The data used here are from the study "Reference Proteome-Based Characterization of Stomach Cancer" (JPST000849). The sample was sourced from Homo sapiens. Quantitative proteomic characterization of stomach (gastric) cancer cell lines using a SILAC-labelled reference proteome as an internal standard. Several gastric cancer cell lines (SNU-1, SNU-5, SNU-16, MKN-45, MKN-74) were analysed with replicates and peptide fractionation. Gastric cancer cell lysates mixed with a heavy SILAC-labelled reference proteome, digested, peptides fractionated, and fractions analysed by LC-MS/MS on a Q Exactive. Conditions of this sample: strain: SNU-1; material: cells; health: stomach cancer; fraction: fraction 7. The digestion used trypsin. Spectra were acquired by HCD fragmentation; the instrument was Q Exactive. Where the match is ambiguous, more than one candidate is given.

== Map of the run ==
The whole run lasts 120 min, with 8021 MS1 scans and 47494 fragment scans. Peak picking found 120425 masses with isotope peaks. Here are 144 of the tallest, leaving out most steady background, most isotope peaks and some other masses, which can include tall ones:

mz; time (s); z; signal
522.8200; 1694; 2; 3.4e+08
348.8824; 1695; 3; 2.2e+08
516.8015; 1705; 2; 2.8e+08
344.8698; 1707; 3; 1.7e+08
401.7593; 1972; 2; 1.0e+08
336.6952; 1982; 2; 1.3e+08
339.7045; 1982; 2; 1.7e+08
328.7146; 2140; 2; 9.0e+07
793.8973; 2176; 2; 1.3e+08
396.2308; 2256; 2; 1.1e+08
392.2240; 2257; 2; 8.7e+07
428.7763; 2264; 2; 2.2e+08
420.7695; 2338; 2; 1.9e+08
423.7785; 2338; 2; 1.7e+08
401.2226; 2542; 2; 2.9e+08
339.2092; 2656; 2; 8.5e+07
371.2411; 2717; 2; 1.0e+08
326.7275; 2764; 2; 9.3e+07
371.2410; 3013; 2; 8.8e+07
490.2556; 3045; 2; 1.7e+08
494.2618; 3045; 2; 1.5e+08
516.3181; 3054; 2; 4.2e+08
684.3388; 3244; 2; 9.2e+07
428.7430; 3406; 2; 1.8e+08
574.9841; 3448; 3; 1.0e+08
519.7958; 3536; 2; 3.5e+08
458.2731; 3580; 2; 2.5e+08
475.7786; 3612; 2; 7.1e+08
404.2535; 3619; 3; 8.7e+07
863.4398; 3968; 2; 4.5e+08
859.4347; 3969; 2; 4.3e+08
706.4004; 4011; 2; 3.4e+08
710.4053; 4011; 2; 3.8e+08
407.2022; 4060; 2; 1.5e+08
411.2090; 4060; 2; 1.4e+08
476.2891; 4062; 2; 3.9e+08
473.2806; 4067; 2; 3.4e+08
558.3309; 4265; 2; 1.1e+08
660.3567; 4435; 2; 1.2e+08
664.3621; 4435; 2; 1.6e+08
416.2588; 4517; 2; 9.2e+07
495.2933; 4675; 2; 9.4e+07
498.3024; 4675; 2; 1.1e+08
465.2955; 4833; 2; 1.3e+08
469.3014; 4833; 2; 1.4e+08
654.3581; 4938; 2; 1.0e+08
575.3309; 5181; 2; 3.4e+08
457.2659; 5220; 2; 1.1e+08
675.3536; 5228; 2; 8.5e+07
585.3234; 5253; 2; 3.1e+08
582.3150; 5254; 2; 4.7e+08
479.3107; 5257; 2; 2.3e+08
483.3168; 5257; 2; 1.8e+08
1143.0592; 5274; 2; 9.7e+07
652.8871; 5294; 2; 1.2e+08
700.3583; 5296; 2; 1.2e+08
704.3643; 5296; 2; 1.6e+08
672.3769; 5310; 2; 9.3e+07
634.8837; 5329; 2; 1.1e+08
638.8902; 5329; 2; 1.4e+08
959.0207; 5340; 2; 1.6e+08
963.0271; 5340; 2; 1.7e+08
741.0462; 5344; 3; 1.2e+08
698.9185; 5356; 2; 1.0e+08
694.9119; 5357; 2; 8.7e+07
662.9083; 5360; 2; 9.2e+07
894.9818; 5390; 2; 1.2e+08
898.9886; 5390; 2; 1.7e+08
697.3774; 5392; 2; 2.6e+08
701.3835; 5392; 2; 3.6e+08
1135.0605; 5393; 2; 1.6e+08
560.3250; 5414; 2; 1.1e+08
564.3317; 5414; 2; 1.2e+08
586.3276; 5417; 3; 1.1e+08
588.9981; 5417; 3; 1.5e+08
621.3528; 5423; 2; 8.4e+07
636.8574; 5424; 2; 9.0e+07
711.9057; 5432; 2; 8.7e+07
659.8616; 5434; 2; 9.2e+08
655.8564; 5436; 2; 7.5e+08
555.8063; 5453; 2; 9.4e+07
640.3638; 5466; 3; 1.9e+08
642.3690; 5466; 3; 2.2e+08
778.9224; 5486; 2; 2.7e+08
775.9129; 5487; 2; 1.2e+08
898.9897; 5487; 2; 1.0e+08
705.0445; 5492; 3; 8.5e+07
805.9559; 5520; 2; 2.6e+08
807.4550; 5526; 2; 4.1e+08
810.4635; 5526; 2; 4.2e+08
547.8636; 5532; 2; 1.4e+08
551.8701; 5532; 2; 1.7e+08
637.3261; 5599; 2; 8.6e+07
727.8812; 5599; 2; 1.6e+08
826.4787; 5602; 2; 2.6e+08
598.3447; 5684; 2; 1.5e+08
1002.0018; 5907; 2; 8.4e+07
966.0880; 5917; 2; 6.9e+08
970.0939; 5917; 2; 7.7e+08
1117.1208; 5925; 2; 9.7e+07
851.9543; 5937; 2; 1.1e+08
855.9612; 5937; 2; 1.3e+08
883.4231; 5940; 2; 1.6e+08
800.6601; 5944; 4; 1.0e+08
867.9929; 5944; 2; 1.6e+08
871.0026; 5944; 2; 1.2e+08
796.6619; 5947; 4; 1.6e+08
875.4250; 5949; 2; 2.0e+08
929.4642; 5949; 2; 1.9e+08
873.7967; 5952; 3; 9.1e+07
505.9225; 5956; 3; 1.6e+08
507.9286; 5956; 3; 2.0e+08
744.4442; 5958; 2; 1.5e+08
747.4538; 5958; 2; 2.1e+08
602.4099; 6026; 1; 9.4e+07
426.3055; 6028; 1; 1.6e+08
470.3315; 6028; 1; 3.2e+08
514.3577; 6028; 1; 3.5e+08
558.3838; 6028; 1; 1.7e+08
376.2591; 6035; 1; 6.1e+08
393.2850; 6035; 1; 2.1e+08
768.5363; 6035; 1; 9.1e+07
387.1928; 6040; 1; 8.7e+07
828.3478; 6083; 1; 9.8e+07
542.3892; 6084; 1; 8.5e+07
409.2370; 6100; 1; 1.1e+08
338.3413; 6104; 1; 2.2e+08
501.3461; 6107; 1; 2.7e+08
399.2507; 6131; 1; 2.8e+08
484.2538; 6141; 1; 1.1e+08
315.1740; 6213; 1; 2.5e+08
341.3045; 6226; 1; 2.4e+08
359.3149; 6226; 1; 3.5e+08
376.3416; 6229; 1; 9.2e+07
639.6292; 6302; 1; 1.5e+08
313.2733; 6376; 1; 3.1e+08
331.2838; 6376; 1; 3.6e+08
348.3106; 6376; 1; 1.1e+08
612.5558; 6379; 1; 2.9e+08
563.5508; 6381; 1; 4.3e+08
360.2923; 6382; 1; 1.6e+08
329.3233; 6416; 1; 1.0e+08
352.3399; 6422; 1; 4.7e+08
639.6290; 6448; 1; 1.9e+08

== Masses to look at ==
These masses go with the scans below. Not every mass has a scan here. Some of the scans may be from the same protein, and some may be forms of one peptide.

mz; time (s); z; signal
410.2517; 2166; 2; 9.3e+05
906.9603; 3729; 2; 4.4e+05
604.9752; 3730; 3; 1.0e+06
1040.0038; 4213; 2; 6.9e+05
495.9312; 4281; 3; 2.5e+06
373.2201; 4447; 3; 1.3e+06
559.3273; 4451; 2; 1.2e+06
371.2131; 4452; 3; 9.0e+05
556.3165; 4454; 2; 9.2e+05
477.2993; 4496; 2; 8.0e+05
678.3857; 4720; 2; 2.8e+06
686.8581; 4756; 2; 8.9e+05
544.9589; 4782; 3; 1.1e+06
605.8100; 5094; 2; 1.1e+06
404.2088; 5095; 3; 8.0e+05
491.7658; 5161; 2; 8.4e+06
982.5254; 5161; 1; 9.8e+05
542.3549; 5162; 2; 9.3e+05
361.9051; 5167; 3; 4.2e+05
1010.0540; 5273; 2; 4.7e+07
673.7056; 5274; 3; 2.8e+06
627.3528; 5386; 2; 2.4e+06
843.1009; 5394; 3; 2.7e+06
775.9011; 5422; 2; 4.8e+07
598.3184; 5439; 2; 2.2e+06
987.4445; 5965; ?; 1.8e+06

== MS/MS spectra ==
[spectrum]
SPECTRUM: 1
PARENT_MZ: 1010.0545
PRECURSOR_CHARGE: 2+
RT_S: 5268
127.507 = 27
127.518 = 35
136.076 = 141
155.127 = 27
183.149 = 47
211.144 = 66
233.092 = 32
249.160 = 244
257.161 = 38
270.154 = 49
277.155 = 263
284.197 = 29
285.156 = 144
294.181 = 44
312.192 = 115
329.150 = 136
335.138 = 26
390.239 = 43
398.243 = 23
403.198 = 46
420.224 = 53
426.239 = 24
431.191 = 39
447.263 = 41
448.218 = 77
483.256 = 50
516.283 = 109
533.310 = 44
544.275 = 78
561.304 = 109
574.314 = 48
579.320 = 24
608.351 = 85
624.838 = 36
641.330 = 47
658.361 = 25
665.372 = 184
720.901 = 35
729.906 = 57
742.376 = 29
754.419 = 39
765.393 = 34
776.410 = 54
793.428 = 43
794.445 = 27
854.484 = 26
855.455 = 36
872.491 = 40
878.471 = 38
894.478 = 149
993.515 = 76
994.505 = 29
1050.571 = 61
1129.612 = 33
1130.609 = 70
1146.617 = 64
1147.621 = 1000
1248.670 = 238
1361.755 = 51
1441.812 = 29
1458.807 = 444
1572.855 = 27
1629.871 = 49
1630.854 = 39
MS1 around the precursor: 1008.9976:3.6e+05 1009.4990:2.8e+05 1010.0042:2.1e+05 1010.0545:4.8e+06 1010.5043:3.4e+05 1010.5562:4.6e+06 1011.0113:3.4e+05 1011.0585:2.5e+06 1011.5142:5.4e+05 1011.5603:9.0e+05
Marked peaks:
| m/z | ion |
|---|---|
| 136.076 | imm. Y |
| 155.127 | y1 |
| 183.149 | internal PL-CO |
| 211.144 | internal PL |
| 249.160 | a2 |
| 270.154 | y2 |
| 277.155 | b2 |
| 284.197 | internal ILG |
| 285.156 | internal LGN |
| 294.181 | internal PLT-H2O |
| 312.192 | internal PLT |
| 390.239 | b3 |
| 398.243 | internal ILGN |
| 447.263 | b4 |
| 483.256 | internal PGVTQ |
| 533.310 | a5 |
| 544.275 | b5-NH3 |
| 561.304 | b5 |
| 574.314 | y11++ |
| 608.351 | y5 |
| 624.838 | y12++ |
| 641.330 | b6-NH3 |
| 658.361 | b6 |
| 665.372 | y6 |
| 720.901 | y14-H2O++ |
| 729.906 | y14++ |
| 754.419 | b7-NH3 |
| 776.410 | y7-NH3 |
| 793.428 | y7 |
| 854.484 | b8-H2O |
| 855.455 | b8-NH3 |
| 872.491 | b8 |
| 894.478 | y8 |
| 1050.571 | y10 |
| 1129.612 | y11-H2O |
| 1147.621 | y11 |
| 1248.670 | y12 |
| 1361.755 | y13 |
| 1458.807 | y14 |
| 1572.855 | y15 |
| 1629.871 | y16 |
Top candidate: YILGNPLTPGVTQGPQIDK[Label:13C(6)15N(2)]
Reliability: almost certain
Alternative assignments: none found
Source protein: Aldehyde dehydrogenase 1A1 (ALDH1A1, P00352)

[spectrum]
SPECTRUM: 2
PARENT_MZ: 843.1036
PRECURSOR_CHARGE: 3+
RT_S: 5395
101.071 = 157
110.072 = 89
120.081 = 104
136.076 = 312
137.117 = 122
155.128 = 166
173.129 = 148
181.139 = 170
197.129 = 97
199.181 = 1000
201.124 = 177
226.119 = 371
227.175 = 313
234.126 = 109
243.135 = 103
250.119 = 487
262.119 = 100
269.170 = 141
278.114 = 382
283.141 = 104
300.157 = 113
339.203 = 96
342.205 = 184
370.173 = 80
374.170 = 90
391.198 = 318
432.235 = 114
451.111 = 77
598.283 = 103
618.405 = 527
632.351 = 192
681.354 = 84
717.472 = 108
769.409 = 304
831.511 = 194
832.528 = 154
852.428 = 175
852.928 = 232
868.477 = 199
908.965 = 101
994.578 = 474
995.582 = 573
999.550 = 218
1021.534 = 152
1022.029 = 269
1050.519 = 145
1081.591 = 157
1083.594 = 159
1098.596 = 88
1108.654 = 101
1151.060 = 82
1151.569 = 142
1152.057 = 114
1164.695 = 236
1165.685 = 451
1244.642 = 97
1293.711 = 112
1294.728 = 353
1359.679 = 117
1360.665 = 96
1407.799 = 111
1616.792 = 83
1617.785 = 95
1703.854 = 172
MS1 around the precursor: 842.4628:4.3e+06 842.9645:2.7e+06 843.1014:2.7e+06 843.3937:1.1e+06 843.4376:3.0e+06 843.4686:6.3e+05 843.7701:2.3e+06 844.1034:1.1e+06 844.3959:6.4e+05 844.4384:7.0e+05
Marked peaks:
| m/z | ion |
|---|---|
| 101.071 | imm. Q |
| 110.072 | imm. H |
| 136.076 | imm. Y |
| 137.117 | y1-H2O |
| 155.128 | y1 |
| 199.181 | a2 |
| 227.175 | b2 |
| 269.170 | y2 |
| 283.141 | internal GPQ |
| 339.203 | internal PQL |
| 342.205 | b3 |
| 370.173 | internal SGPQ |
| 391.198 | internal LYN |
| 432.235 | y3 |
| 632.351 | y5 |
| 769.409 | y6 |
| 852.428 | y15++ |
| 852.928 | y15++ iso1 |
| 868.477 | y7 |
| 908.965 | y16++ |
| 1021.534 | y18++ |
| 1022.029 | y18++ iso1 |
| 1081.591 | y9 |
| 1151.060 | y21++ |
| 1151.569 | y21++ iso1 |
| 1244.642 | y10 |
| 1359.679 | y11 |
| 1703.854 | y15 |
Top candidate: IIDSGPQLSGSLDYNVVHSLYNK[Label:13C(6)15N(2)]
Reliability: almost certain
Alternative assignments: none found
Source protein: Protein FAM91A1 (FAM91A1, Q658Y4)

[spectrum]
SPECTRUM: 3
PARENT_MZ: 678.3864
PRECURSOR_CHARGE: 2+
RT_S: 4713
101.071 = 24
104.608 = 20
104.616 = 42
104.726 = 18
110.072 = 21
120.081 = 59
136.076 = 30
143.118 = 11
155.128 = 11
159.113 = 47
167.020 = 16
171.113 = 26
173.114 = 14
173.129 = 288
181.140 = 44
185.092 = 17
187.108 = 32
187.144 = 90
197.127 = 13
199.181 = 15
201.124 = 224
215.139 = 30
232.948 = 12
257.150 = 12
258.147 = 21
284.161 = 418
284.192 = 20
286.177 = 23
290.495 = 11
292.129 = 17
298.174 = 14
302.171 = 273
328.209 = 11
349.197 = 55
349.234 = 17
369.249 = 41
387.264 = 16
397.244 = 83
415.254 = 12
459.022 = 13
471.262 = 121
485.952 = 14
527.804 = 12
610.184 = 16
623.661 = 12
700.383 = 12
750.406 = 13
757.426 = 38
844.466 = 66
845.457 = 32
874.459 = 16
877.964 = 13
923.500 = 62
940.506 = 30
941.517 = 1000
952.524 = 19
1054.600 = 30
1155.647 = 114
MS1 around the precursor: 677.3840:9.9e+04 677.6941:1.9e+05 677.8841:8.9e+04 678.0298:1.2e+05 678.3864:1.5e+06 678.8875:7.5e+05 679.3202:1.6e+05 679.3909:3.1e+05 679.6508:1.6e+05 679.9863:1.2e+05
Marked peaks:
| m/z | ion |
|---|---|
| 120.081 | imm. F |
| 173.129 | a2 |
| 181.140 | y1 |
| 185.092 | internal PS |
| 187.144 | internal TI-CO |
| 197.127 | internal TI-H2O |
| 201.124 | b2 |
| 215.139 | internal TI |
| 284.161 | b3-H2O |
| 286.177 | internal TLA |
| 302.171 | b3 |
| 328.209 | y2 |
| 387.264 | a4 |
| 397.244 | b4-H2O |
| 415.254 | b4 |
| 471.262 | y9++ |
| 527.804 | y10++ |
| 757.426 | y7 |
| 844.466 | y8 |
| 923.500 | y9-H2O |
| 941.517 | y9 |
| 1054.600 | y10 |
| 1155.647 | y11 |
Top candidate: TVTIPSGSTLAFR[Label:13C(6)]
Reliability: almost certain
Alternative assignments: none found
Source protein: Gasdermin-D (GSDMD, P57764)

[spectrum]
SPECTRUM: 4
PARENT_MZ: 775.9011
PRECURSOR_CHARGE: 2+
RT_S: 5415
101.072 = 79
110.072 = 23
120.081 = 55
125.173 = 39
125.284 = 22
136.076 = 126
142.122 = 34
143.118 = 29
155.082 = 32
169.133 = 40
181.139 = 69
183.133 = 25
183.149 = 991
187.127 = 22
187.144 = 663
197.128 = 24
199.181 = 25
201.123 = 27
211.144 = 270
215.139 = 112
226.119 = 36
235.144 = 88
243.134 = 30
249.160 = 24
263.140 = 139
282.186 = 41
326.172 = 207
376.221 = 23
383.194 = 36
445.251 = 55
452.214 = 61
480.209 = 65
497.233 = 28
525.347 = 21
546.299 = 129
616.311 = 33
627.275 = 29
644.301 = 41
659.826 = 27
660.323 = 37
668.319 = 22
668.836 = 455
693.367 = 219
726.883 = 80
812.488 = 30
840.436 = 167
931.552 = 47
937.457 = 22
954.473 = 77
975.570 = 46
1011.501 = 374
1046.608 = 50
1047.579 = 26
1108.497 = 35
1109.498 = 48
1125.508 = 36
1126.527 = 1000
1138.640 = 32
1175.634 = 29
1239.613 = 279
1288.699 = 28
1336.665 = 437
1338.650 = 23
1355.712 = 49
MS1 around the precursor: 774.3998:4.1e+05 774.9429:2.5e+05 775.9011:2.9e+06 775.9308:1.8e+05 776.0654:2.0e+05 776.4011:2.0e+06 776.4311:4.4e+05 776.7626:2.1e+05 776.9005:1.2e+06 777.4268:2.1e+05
Marked peaks:
| m/z | ion |
|---|---|
| 120.081 | imm. F |
| 136.076 | imm. Y |
| 181.139 | y1 |
| 183.149 | internal IP-CO |
| 187.144 | a2 |
| 197.128 | b2-H2O |
| 211.144 | internal IP |
| 215.139 | b2 |
| 282.186 | y2 |
| 326.172 | internal PID |
| 383.194 | internal PIDG |
| 445.251 | y3 |
| 497.233 | internal PIDGN |
| 546.299 | y4 |
| 644.301 | internal PIDGNF |
| 659.826 | y11-H2O++ |
| 660.323 | y11-NH3++ |
| 668.836 | y11++ |
| 693.367 | y5 |
| 840.436 | y6 |
| 937.457 | y7-NH3 |
| 954.473 | y7 |
| 1011.501 | y8 |
| 1109.498 | y9-NH3 |
| 1126.527 | y9 |
| 1239.613 | y10 |
| 1336.665 | y11 |
Top candidate: TIPIDGNFFTYTR[Label:13C(6)]
Reliability: almost certain
Alternative assignments: none found
Source protein: Aldehyde dehydrogenase 1A1 (ALDH1A1, P00352)

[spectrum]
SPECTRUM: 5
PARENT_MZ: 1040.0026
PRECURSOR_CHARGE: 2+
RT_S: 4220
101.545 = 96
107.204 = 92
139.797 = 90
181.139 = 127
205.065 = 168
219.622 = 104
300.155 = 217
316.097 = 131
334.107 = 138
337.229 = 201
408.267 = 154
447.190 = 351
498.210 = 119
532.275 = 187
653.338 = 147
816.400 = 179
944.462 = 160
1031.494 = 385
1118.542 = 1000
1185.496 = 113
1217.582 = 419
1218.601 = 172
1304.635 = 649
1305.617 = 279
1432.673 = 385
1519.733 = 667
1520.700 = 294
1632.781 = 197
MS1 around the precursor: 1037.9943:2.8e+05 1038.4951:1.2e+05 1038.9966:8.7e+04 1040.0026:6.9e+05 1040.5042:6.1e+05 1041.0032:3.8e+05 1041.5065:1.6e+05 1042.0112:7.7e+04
Marked peaks:
| m/z | ion |
|---|---|
| 181.139 | y1 |
| 205.065 | internal GM[Oxidation] |
| 300.155 | b3 |
| 316.097 | internal EGM[Oxidation]-H2O |
| 334.107 | internal EGM[Oxidation] |
| 337.229 | y3 |
| 408.267 | y4 |
| 447.190 | b4 |
| 653.338 | y6 |
| 816.400 | y7 |
| 944.462 | y8 |
| 1031.494 | y9 |
| 1118.542 | y10 |
| 1217.582 | y11 |
| 1304.635 | y12 |
| 1432.673 | y13 |
| 1519.733 | y14 |
| 1632.781 | y15 |
Top candidate: LEGM[Oxidation]LSQSVSSQYNMAGVR[Label:13C(6)]
Reliability: almost certain
Alternative assignments: none found
Source protein: Methylosome subunit pICln (CLNS1A, P54105)

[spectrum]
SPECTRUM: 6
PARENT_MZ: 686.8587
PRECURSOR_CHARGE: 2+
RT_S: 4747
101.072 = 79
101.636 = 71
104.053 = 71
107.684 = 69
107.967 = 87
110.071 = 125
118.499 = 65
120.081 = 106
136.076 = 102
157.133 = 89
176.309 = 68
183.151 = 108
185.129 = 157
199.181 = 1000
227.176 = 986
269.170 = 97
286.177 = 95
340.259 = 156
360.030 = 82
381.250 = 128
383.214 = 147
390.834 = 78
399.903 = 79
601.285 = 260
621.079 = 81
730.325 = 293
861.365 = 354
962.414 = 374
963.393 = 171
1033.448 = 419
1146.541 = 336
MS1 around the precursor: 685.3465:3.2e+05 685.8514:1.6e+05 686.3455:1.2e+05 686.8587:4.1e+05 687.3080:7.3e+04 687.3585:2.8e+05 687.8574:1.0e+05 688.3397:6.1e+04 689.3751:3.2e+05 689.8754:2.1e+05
Marked peaks:
| m/z | ion |
|---|---|
| 104.053 | imm. M |
| 157.133 | internal LA-CO |
| 185.129 | internal LA |
| 199.181 | a2 |
| 227.176 | b2 |
| 269.170 | y3 |
| 286.177 | internal LAT |
| 340.259 | b3 |
| 383.214 | y4 |
| 601.285 | y6 |
| 730.325 | y7 |
| 861.365 | y8 |
| 962.414 | y9 |
| 1033.448 | y10 |
| 1146.541 | y11 |
Top candidate: LLLATMESMNGGK[Label:13C(6)15N(2)]
Reliability: almost certain
Alternative assignments: none found
Source protein: Aldehyde dehydrogenase 1A1 (ALDH1A1, P00352)

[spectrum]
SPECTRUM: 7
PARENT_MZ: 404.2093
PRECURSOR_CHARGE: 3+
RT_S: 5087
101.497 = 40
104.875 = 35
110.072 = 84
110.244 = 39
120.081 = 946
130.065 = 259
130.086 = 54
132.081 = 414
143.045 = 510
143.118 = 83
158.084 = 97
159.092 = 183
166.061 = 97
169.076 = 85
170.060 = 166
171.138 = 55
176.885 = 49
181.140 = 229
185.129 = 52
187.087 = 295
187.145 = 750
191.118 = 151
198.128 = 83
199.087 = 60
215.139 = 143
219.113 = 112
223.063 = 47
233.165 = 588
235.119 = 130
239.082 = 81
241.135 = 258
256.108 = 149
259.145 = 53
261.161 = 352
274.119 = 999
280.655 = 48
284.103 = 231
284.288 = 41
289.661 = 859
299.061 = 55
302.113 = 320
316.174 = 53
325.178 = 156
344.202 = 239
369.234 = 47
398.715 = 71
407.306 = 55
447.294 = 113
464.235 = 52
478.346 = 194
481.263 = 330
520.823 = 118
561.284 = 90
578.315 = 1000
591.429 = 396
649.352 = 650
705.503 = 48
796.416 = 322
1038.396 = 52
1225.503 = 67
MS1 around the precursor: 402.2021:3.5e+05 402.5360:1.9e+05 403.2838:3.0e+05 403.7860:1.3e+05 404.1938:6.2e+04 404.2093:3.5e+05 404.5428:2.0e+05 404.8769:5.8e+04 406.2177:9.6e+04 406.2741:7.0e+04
Marked peaks:
| m/z | ion |
|---|---|
| 110.072 | imm. H |
| 120.081 | imm. F |
| 159.092 | imm. W |
| 181.140 | y1 |
| 191.118 | internal FA-CO |
| 219.113 | internal FA |
| 233.165 | internal LF-CO |
| 235.119 | internal PH |
| 241.135 | y3++ |
| 261.161 | internal LF |
| 274.119 | a2 |
| 284.103 | b2-H2O |
| 289.661 | y4++ |
| 302.113 | b2 |
| 325.178 | y5++ |
| 344.202 | y2 |
| 398.715 | y6++ |
| 464.235 | y3-NH3 |
| 481.263 | y3 |
| 561.284 | y4-NH3 |
| 578.315 | y4 |
| 649.352 | y5 |
| 796.416 | y6 |
Top candidate: DWLFAPHYR[Label:13C(6)]
Reliability: almost certain
Alternative assignments: none found
Source protein: 26S proteasome non-ATPase regulatory subunit 6 (PSMD6, Q15008)

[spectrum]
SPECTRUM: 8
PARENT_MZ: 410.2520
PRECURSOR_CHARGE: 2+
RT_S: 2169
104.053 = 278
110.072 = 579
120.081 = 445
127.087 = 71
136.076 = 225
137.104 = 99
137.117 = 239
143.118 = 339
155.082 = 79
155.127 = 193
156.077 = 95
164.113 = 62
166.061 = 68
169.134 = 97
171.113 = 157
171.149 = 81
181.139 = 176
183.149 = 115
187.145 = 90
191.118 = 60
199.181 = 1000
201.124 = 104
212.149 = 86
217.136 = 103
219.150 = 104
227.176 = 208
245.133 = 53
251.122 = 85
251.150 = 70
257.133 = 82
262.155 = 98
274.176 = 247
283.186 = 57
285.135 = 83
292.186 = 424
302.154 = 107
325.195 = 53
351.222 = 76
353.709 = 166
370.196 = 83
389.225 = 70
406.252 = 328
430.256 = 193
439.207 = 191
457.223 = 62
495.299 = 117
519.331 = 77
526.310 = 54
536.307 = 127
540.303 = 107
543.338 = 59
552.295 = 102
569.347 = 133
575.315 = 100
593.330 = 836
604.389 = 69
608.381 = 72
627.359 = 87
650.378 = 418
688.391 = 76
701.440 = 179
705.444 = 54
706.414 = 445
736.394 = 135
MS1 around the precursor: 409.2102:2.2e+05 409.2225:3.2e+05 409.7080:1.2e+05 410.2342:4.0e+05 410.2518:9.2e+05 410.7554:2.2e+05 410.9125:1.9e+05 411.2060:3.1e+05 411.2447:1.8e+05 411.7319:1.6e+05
Marked peaks:
| m/z | ion |
|---|---|
| 110.072 | imm. H |
| 120.081 | imm. F |
| 127.087 | internal GP-CO |
| 137.117 | y1-H2O |
| 143.118 | internal LG-CO |
| 155.082 | internal GP |
| 155.127 | y1 |
| 171.113 | internal LG |
| 199.181 | a2 |
| 227.176 | b2 |
| 274.176 | y2-H2O |
| 285.135 | internal FH |
| 292.186 | y2 |
| 353.709 | y6++ |
| 439.207 | internal GPFH |
| 536.307 | y4 |
| 593.330 | y5 |
| 706.414 | y6 |
Top candidate: ILGPFHK[Label:13C(6)15N(2)]
Reliability: almost certain
Alternative assignments: none found
Source protein: Structural maintenance of chromosomes protein 4 (SMC4, Q9NTJ3)

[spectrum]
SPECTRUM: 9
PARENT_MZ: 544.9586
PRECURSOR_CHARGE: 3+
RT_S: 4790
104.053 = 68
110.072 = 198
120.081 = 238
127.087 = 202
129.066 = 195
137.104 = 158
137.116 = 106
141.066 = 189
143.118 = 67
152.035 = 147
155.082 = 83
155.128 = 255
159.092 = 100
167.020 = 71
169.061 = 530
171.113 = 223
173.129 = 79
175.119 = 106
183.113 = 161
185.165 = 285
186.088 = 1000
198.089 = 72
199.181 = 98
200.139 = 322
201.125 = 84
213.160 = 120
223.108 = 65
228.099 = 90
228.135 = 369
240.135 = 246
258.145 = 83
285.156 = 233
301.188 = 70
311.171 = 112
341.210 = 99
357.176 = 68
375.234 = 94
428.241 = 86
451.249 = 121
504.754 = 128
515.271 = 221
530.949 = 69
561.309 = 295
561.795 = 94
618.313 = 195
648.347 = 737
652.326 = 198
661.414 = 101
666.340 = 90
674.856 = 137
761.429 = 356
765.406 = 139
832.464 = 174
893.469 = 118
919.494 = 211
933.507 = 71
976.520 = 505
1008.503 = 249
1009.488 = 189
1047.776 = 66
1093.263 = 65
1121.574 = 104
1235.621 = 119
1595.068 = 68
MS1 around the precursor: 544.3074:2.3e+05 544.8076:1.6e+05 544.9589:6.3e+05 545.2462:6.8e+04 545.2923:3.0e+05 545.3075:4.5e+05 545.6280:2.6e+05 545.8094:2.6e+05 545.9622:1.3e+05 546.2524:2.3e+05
Marked peaks:
| m/z | ion |
|---|---|
| 110.072 | imm. H |
| 137.116 | y1-H2O |
| 155.128 | y1 |
| 159.092 | imm. W |
| 169.061 | b2-NH3 |
| 186.088 | b2 |
| 285.156 | b3 |
| 341.210 | y2 |
| 357.176 | internal LDQ |
| 428.241 | y3 |
| 504.754 | y8++ |
| 515.271 | y4 |
| 618.313 | y10++ |
| 652.326 | y5 |
| 666.340 | y11-NH3++ |
| 674.856 | y11++ |
| 765.406 | y6 |
| 893.469 | y7 |
| 1008.503 | y8 |
| 1121.574 | y9 |
| 1235.621 | y10 |
Top candidate: GQVINLDQLHSSWK[Label:13C(6)15N(2)]
Reliability: almost certain
Alternative assignments: none found
Source protein: Protein FAM91A1 (FAM91A1, Q658Y4)

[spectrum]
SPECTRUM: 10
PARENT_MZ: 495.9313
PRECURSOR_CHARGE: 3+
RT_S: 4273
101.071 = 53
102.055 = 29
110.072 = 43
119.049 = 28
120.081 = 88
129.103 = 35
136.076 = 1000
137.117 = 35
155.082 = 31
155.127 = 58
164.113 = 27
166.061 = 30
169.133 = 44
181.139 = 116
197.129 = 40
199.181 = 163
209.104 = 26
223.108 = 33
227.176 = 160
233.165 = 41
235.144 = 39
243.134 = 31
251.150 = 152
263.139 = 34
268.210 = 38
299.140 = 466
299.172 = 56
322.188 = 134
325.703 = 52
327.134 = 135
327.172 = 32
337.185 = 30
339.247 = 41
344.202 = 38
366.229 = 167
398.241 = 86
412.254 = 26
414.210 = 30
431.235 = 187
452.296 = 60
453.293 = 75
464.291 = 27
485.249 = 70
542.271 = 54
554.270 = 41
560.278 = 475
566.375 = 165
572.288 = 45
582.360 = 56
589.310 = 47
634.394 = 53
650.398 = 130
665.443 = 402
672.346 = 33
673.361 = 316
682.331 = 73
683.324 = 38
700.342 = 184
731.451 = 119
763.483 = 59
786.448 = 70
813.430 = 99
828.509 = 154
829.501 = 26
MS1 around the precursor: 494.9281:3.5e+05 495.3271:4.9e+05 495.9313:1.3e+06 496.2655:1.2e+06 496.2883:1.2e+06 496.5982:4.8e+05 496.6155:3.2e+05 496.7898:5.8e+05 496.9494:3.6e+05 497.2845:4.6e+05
Marked peaks:
| m/z | ion |
|---|---|
| 101.071 | imm. Q |
| 102.055 | imm. E |
| 110.072 | imm. H |
| 136.076 | imm. Y |
| 164.113 | y1-NH3 |
| 181.139 | y1 |
| 199.181 | internal LL-CO |
| 209.104 | internal HA |
| 227.176 | internal LL |
| 243.134 | internal LE |
| 251.150 | b2 |
| 322.188 | b3 |
| 337.185 | y5++ |
| 344.202 | y2 |
| 414.210 | y3-NH3 |
| 431.235 | y3 |
| 485.249 | b4 |
| 542.271 | y4-H2O |
| 554.270 | b5-H2O |
| 560.278 | y4 |
| 572.288 | b5 |
| 672.346 | a6 |
| 673.361 | y5 |
| 682.331 | b6-H2O |
| 700.342 | b6 |
| 786.448 | y6 |
| 813.430 | b7 |
Top candidate: IHAYSQLLESYR[Label:13C(6)]
Reliability: almost certain
Alternative assignments: none found
Source protein: 26S proteasome non-ATPase regulatory subunit 6 (PSMD6, Q15008)

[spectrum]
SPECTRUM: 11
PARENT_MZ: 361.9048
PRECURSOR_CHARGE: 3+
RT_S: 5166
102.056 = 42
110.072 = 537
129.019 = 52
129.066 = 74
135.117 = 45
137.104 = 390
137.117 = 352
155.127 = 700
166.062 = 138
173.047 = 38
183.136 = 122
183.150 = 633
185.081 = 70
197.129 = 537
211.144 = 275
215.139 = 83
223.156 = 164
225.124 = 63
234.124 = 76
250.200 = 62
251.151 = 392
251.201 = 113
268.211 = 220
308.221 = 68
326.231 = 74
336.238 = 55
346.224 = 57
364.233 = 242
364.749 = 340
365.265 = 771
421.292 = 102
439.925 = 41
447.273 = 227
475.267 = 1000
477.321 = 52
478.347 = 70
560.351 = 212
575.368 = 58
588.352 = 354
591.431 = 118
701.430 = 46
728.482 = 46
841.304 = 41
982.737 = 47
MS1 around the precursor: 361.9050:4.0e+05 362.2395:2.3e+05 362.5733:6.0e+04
Marked peaks:
| m/z | ion |
|---|---|
| 102.056 | a1 |
| 110.072 | imm. H |
| 137.117 | y1-H2O |
| 155.127 | y1 |
| 183.136 | y3++ |
| 183.150 | internal LP-CO |
| 211.144 | internal LP |
| 215.139 | a2 |
| 223.156 | internal IH-CO |
| 225.124 | b2-H2O |
| 250.200 | y2-H2O |
| 251.151 | internal IH |
| 268.211 | y2 |
| 364.233 | internal LIH |
| 364.749 | y6++ |
| 365.265 | y3 |
| 421.292 | y7++ |
| 475.267 | b4-H2O |
| 477.321 | internal LIHL |
| 478.347 | y4 |
| 588.352 | b5-H2O |
| 591.431 | y5 |
| 701.430 | b6-H2O |
| 728.482 | y6 |
Top candidate: ELIHLLPIK[Label:13C(6)15N(2)]
Reliability: almost certain
Alternative assignments: none found
Source protein: Nucleolar complex protein 3 homolog (NOC3L, Q8WTT2)

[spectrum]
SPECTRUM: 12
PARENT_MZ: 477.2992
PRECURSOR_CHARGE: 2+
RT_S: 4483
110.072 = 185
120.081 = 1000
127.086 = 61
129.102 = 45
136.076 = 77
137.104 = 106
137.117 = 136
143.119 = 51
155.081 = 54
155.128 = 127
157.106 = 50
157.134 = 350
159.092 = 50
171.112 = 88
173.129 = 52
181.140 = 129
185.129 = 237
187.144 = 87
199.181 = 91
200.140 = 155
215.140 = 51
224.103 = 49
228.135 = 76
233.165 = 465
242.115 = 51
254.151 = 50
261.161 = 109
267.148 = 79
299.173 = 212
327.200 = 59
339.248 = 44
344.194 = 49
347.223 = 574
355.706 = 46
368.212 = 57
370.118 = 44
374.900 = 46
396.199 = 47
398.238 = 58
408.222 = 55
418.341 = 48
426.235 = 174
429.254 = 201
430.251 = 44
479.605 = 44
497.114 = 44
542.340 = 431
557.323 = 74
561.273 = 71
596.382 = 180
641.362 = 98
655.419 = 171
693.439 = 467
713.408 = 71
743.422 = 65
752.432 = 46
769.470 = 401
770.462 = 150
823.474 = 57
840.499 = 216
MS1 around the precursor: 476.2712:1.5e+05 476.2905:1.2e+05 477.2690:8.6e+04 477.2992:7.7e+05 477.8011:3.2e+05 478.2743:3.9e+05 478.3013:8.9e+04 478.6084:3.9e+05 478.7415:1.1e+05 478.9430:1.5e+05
Marked peaks:
| m/z | ion |
|---|---|
| 120.081 | imm. F |
| 157.134 | a2 |
| 181.140 | y1 |
| 185.129 | b2 |
| 200.140 | internal NI-CO |
| 228.135 | internal NI |
| 233.165 | internal LF-CO |
| 261.161 | internal LF |
| 299.173 | b3 |
| 429.254 | y3 |
| 542.340 | y4 |
| 655.419 | y5 |
| 752.432 | y6-NH3 |
| 769.470 | y6 |
| 823.474 | y7-NH3 |
| 840.499 | y7 |
Top candidate: LANILFTR[Label:13C(6)]
Reliability: almost certain
Alternative assignments: none found
Source protein: Retinol dehydrogenase 14 (RDH14, Q9HBH5)

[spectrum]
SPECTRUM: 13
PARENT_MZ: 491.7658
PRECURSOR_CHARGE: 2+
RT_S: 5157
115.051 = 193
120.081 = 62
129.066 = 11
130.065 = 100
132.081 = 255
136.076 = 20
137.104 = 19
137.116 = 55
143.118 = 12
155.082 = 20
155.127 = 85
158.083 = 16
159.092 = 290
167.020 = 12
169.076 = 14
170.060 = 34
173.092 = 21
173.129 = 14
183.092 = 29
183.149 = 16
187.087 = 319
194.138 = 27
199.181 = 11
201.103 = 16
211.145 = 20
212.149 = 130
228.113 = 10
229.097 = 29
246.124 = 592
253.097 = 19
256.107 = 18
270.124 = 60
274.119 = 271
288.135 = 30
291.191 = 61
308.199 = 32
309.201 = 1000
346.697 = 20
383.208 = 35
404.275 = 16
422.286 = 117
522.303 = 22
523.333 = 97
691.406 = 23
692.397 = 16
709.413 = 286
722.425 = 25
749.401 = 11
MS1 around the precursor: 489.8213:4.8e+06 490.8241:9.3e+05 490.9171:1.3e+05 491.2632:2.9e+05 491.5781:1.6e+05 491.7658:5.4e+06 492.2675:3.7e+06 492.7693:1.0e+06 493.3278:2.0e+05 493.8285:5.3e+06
Marked peaks:
| m/z | ion |
|---|---|
| 137.116 | y1-H2O |
| 155.082 | internal PG |
| 155.127 | y1 |
| 159.092 | imm. W |
| 183.149 | internal LP-CO |
| 194.138 | y2-H2O |
| 211.145 | internal LP |
| 212.149 | y2 |
| 246.124 | a2 |
| 256.107 | b2-H2O |
| 270.124 | internal WT-H2O |
| 274.119 | b2 |
| 288.135 | internal WT |
| 291.191 | y3-H2O |
| 309.201 | y3 |
| 346.697 | y6-NH3++ |
| 404.275 | y4-H2O |
| 422.286 | y4 |
| 523.333 | y5 |
| 691.406 | y6-H2O |
| 709.413 | y6 |
Top candidate: SWWTLPGK[Label:13C(6)15N(2)]
Reliability: almost certain
Alternative assignments: none found
Source protein: Epithelial membrane protein 3 (EMP3, P54852)

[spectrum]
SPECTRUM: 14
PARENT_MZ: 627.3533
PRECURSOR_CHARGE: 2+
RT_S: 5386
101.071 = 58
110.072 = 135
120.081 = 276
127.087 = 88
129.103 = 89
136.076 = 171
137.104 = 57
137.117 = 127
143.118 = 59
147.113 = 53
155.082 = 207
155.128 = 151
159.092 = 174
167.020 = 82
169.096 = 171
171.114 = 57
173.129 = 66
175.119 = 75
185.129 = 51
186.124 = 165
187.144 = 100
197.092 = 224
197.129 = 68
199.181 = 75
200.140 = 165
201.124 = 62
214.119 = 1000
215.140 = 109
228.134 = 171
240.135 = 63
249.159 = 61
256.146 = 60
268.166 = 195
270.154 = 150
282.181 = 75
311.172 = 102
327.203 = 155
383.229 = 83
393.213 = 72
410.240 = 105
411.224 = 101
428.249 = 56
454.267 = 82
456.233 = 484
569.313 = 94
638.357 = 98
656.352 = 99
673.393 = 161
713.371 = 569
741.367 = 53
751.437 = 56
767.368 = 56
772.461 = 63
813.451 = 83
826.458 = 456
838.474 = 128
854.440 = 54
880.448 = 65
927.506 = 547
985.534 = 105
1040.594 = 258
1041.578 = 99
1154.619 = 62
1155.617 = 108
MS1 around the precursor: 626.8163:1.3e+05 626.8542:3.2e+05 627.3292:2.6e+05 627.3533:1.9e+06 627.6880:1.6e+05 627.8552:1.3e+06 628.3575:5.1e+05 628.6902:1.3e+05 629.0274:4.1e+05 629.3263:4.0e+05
Marked peaks:
| m/z | ion |
|---|---|
| 137.117 | y1-H2O |
| 143.118 | internal LG-CO |
| 155.128 | y1 |
| 159.092 | imm. W |
| 171.114 | internal LG |
| 173.129 | internal SI-CO |
| 186.124 | a2 |
| 187.144 | internal LT-CO |
| 197.092 | b2-NH3 |
| 197.129 | internal LT-H2O |
| 200.140 | internal NL-CO |
| 201.124 | internal SI |
| 214.119 | b2 |
| 215.140 | internal LT |
| 228.134 | internal NL |
| 270.154 | y2 |
| 327.203 | b3 |
| 410.240 | b4-H2O |
| 411.224 | b4-NH3 |
| 428.249 | b4 |
| 456.233 | y3 |
| 569.313 | y4 |
| 656.352 | y5 |
| 713.371 | y6 |
| 826.458 | y7 |
| 927.506 | y8 |
| 1040.594 | y9 |
| 1154.619 | y10 |
Top candidate: VNLTLGSIWDK[Label:13C(6)15N(2)]
Reliability: almost certain
Alternative assignments: none found
Source protein: Isoform 2 of Neutral alpha-glucosidase AB (GANAB, Q14697-2)

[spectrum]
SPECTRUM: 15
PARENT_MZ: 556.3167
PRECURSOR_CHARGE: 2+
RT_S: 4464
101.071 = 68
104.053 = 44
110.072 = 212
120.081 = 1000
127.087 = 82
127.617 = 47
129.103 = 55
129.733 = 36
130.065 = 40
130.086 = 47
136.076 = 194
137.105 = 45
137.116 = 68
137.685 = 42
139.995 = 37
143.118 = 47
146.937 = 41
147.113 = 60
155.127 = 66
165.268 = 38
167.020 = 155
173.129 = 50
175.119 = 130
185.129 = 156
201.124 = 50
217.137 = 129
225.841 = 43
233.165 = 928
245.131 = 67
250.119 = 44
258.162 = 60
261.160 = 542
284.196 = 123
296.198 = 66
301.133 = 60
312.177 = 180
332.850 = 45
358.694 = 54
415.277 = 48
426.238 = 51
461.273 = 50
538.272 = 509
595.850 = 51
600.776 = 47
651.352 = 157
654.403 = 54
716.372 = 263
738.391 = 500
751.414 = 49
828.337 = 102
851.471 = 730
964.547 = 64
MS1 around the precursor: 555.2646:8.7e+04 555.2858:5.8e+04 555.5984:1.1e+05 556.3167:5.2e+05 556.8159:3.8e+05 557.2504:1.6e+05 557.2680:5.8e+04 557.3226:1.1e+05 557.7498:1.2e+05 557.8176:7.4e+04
Marked peaks:
| m/z | ion |
|---|---|
| 110.072 | imm. H |
| 120.081 | imm. F |
| 173.129 | internal LS-CO |
| 175.119 | y1 |
| 201.124 | internal LS |
| 233.165 | a2 |
| 261.160 | b2 |
| 312.177 | y2 |
| 426.238 | y7++ |
| 461.273 | b4 |
| 538.272 | y4 |
| 651.352 | y5 |
| 738.391 | y6 |
| 851.471 | y7 |
| 964.547 | y8 |
Top candidate: FLLSLPEHR
Reliability: almost certain
Alternative assignments: none found
Source protein: 26S proteasome non-ATPase regulatory subunit 6 (PSMD6, Q15008)

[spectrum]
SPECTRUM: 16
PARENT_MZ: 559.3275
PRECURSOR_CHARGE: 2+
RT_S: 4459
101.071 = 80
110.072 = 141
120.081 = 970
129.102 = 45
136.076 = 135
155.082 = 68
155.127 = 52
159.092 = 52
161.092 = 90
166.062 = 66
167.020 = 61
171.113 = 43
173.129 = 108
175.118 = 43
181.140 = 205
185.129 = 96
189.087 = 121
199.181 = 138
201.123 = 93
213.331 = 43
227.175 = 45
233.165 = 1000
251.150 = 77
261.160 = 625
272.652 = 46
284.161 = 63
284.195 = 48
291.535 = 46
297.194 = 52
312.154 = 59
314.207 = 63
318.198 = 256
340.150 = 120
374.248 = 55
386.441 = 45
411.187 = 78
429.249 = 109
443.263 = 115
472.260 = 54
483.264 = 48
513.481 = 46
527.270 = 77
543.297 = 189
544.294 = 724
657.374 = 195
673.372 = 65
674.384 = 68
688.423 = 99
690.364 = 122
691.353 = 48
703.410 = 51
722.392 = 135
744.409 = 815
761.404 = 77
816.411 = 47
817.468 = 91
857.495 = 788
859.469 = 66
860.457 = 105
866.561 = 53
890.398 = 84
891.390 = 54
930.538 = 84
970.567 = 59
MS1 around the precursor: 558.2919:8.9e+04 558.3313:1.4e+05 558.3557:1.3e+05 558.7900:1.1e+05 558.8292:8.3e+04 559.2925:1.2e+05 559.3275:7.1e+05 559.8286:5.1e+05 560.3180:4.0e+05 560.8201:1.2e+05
Compared with scan 15, this peptide measures about 6.02 Da heavier. Shared peaks include that scan's b2. Shifted by that mass: scan 15's y1 to 181.140, y2 to 318.198, y4 to 544.294, y5 to 657.374, y6 to 744.409.
Marked peaks:
| m/z | ion |
|---|---|
| 110.072 | imm. H |
| 120.081 | imm. F |
| 173.129 | internal LS-CO |
| 181.140 | y1 |
| 199.181 | internal LL-CO |
| 201.123 | internal LS |
| 227.175 | internal LL |
| 233.165 | a2 |
| 261.160 | b2 |
| 272.652 | y4++ |
| 314.207 | internal LLS |
| 318.198 | y2 |
| 374.248 | b3 |
| 429.249 | y7++ |
| 443.263 | b4-H2O |
| 527.270 | y4-NH3 |
| 544.294 | y4 |
| 657.374 | y5 |
| 744.409 | y6 |
| 857.495 | y7 |
Top candidate: FLLSLPEHR[Label:13C(6)]
Reliability: almost certain
Alternative assignments: none found
Source protein: 26S proteasome non-ATPase regulatory subunit 6 (PSMD6, Q15008)

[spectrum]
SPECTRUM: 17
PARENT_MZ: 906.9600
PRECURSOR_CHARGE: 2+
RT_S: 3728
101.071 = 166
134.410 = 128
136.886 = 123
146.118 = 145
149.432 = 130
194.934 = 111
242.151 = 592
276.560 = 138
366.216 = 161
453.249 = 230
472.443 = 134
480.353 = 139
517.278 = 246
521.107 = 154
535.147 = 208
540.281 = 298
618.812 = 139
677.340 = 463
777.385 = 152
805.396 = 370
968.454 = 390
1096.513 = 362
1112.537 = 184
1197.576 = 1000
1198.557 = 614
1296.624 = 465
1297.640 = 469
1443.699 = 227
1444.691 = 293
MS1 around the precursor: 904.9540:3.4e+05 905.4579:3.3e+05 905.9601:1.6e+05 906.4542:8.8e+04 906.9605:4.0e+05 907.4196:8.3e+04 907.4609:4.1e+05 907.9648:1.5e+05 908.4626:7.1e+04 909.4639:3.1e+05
Marked peaks:
| m/z | ion |
|---|---|
| 101.071 | a2 |
| 242.151 | b3 |
| 366.216 | y3 |
| 453.249 | y4 |
| 517.278 | b5 |
| 540.281 | y5 |
| 677.340 | y6 |
| 777.385 | y13-H2O++ |
| 805.396 | y7 |
| 968.454 | y8 |
| 1096.513 | y9 |
| 1197.576 | y10 |
| 1296.624 | y11 |
| 1443.699 | y12 |
| 1444.691 | y12 iso1 |
Top candidate: GAIQFVTQYQHSSGQR[Label:13C(6)]
Reliability: almost certain
Alternative assignments: none found
Source protein: Protein transport protein Sec23A (SEC23A, Q15436)

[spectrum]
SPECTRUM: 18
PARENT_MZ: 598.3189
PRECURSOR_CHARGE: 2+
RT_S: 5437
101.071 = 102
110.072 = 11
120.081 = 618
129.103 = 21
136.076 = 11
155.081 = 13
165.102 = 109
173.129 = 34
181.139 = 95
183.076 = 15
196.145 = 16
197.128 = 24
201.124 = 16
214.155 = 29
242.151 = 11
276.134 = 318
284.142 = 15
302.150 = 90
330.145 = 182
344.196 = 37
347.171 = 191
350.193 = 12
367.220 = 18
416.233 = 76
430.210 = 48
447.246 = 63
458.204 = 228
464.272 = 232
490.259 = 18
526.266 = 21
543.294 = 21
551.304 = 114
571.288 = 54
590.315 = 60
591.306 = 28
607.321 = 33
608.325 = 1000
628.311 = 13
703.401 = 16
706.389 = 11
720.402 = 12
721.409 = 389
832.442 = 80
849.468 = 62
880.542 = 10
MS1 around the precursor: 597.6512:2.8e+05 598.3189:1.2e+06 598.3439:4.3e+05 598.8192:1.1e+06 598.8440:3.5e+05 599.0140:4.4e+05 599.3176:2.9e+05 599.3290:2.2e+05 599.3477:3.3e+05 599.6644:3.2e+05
Marked peaks:
| m/z | ion |
|---|---|
| 101.071 | a1 |
| 120.081 | imm. F |
| 181.139 | y1 |
| 183.076 | b2-NH3 |
| 214.155 | internal QI-CO |
| 242.151 | internal QI |
| 276.134 | internal FQ |
| 330.145 | b3-NH3 |
| 347.171 | b3 |
| 350.193 | y2-NH3 |
| 367.220 | y2 |
| 416.233 | y7-H2O++ |
| 447.246 | y3-NH3 |
| 458.204 | b4-NH3 |
| 464.272 | y3 |
| 490.259 | y8-NH3++ |
| 551.304 | y4 |
| 571.288 | b5-NH3 |
| 590.315 | y5-H2O |
| 608.325 | y5 |
| 628.311 | b6-NH3 |
| 703.401 | y6-H2O |
| 721.409 | y6 |
| 832.442 | y7-NH3 |
| 849.468 | y7 |
Top candidate: QAFQIGSPWR[Label:13C(6)]
Reliability: almost certain
Alternative assignments: none found
Source protein: Aldehyde dehydrogenase 1A1 (ALDH1A1, P00352)

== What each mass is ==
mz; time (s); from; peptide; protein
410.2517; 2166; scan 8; ILGPFHK[Label:13C(6)15N(2)]; SMC4
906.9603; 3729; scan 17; GAIQFVTQYQHSSGQR[Label:13C(6)]; SEC23A
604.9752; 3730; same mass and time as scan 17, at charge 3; GAIQFVTQYQHSSGQR[Label:13C(6)]; SEC23A
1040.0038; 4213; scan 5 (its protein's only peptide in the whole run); LEGM[Oxidation]LSQSVSSQYNMAGVR[Label:13C(6)]; CLNS1A (rests on one peptide)
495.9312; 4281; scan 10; IHAYSQLLESYR[Label:13C(6)]; PSMD6
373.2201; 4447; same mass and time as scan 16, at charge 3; FLLSLPEHR[Label:13C(6)]; PSMD6
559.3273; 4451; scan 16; FLLSLPEHR[Label:13C(6)]; PSMD6
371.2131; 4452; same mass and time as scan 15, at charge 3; FLLSLPEHR; PSMD6
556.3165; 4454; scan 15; FLLSLPEHR; PSMD6
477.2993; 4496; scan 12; LANILFTR[Label:13C(6)]; RDH14
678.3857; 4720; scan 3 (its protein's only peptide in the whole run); TVTIPSGSTLAFR[Label:13C(6)]; GSDMD (rests on one peptide)
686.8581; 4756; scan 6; LLLATMESMNGGK[Label:13C(6)15N(2)]; ALDH1A1
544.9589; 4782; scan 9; GQVINLDQLHSSWK[Label:13C(6)15N(2)]; FAM91A1
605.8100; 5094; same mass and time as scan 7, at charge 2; DWLFAPHYR[Label:13C(6)]; PSMD6
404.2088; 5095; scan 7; DWLFAPHYR[Label:13C(6)]; PSMD6
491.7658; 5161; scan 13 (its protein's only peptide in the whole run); SWWTLPGK[Label:13C(6)15N(2)]; EMP3 (rests on one peptide)
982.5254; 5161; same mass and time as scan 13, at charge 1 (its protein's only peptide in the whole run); SWWTLPGK[Label:13C(6)15N(2)]; EMP3 (rests on one peptide)
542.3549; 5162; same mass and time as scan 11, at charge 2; ELIHLLPIK[Label:13C(6)15N(2)]; NOC3L
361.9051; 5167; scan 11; ELIHLLPIK[Label:13C(6)15N(2)]; NOC3L
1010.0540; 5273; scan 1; YILGNPLTPGVTQGPQIDK[Label:13C(6)15N(2)]; ALDH1A1
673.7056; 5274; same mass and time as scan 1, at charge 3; YILGNPLTPGVTQGPQIDK[Label:13C(6)15N(2)]; ALDH1A1
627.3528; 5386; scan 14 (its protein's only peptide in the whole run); VNLTLGSIWDK[Label:13C(6)15N(2)]; GANAB (rests on one peptide)
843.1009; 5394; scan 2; IIDSGPQLSGSLDYNVVHSLYNK[Label:13C(6)15N(2)]; FAM91A1
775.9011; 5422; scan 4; TIPIDGNFFTYTR[Label:13C(6)]; ALDH1A1
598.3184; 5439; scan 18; QAFQIGSPWR[Label:13C(6)]; ALDH1A1
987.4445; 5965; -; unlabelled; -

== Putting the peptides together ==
- Scans 1, 4, 6 and 18: 4 peptides of Aldehyde dehydrogenase 1A1 (ALDH1A1, P00352). These scans cover residues 69-78, 101-113, 144-156 and 330-348 of its 501 residues.
- Scans 2 and 9: 2 peptides of Protein FAM91A1 (FAM91A1, Q658Y4). These scans cover residues 196-218 and 299-312 of its 838 residues.
- Scans 7, 10, 15 and 16: 3 peptides of 26S proteasome non-ATPase regulatory subunit 6 (PSMD6, Q15008). These scans cover residues 24-32, 285-293 and 301-312 of its 389 residues.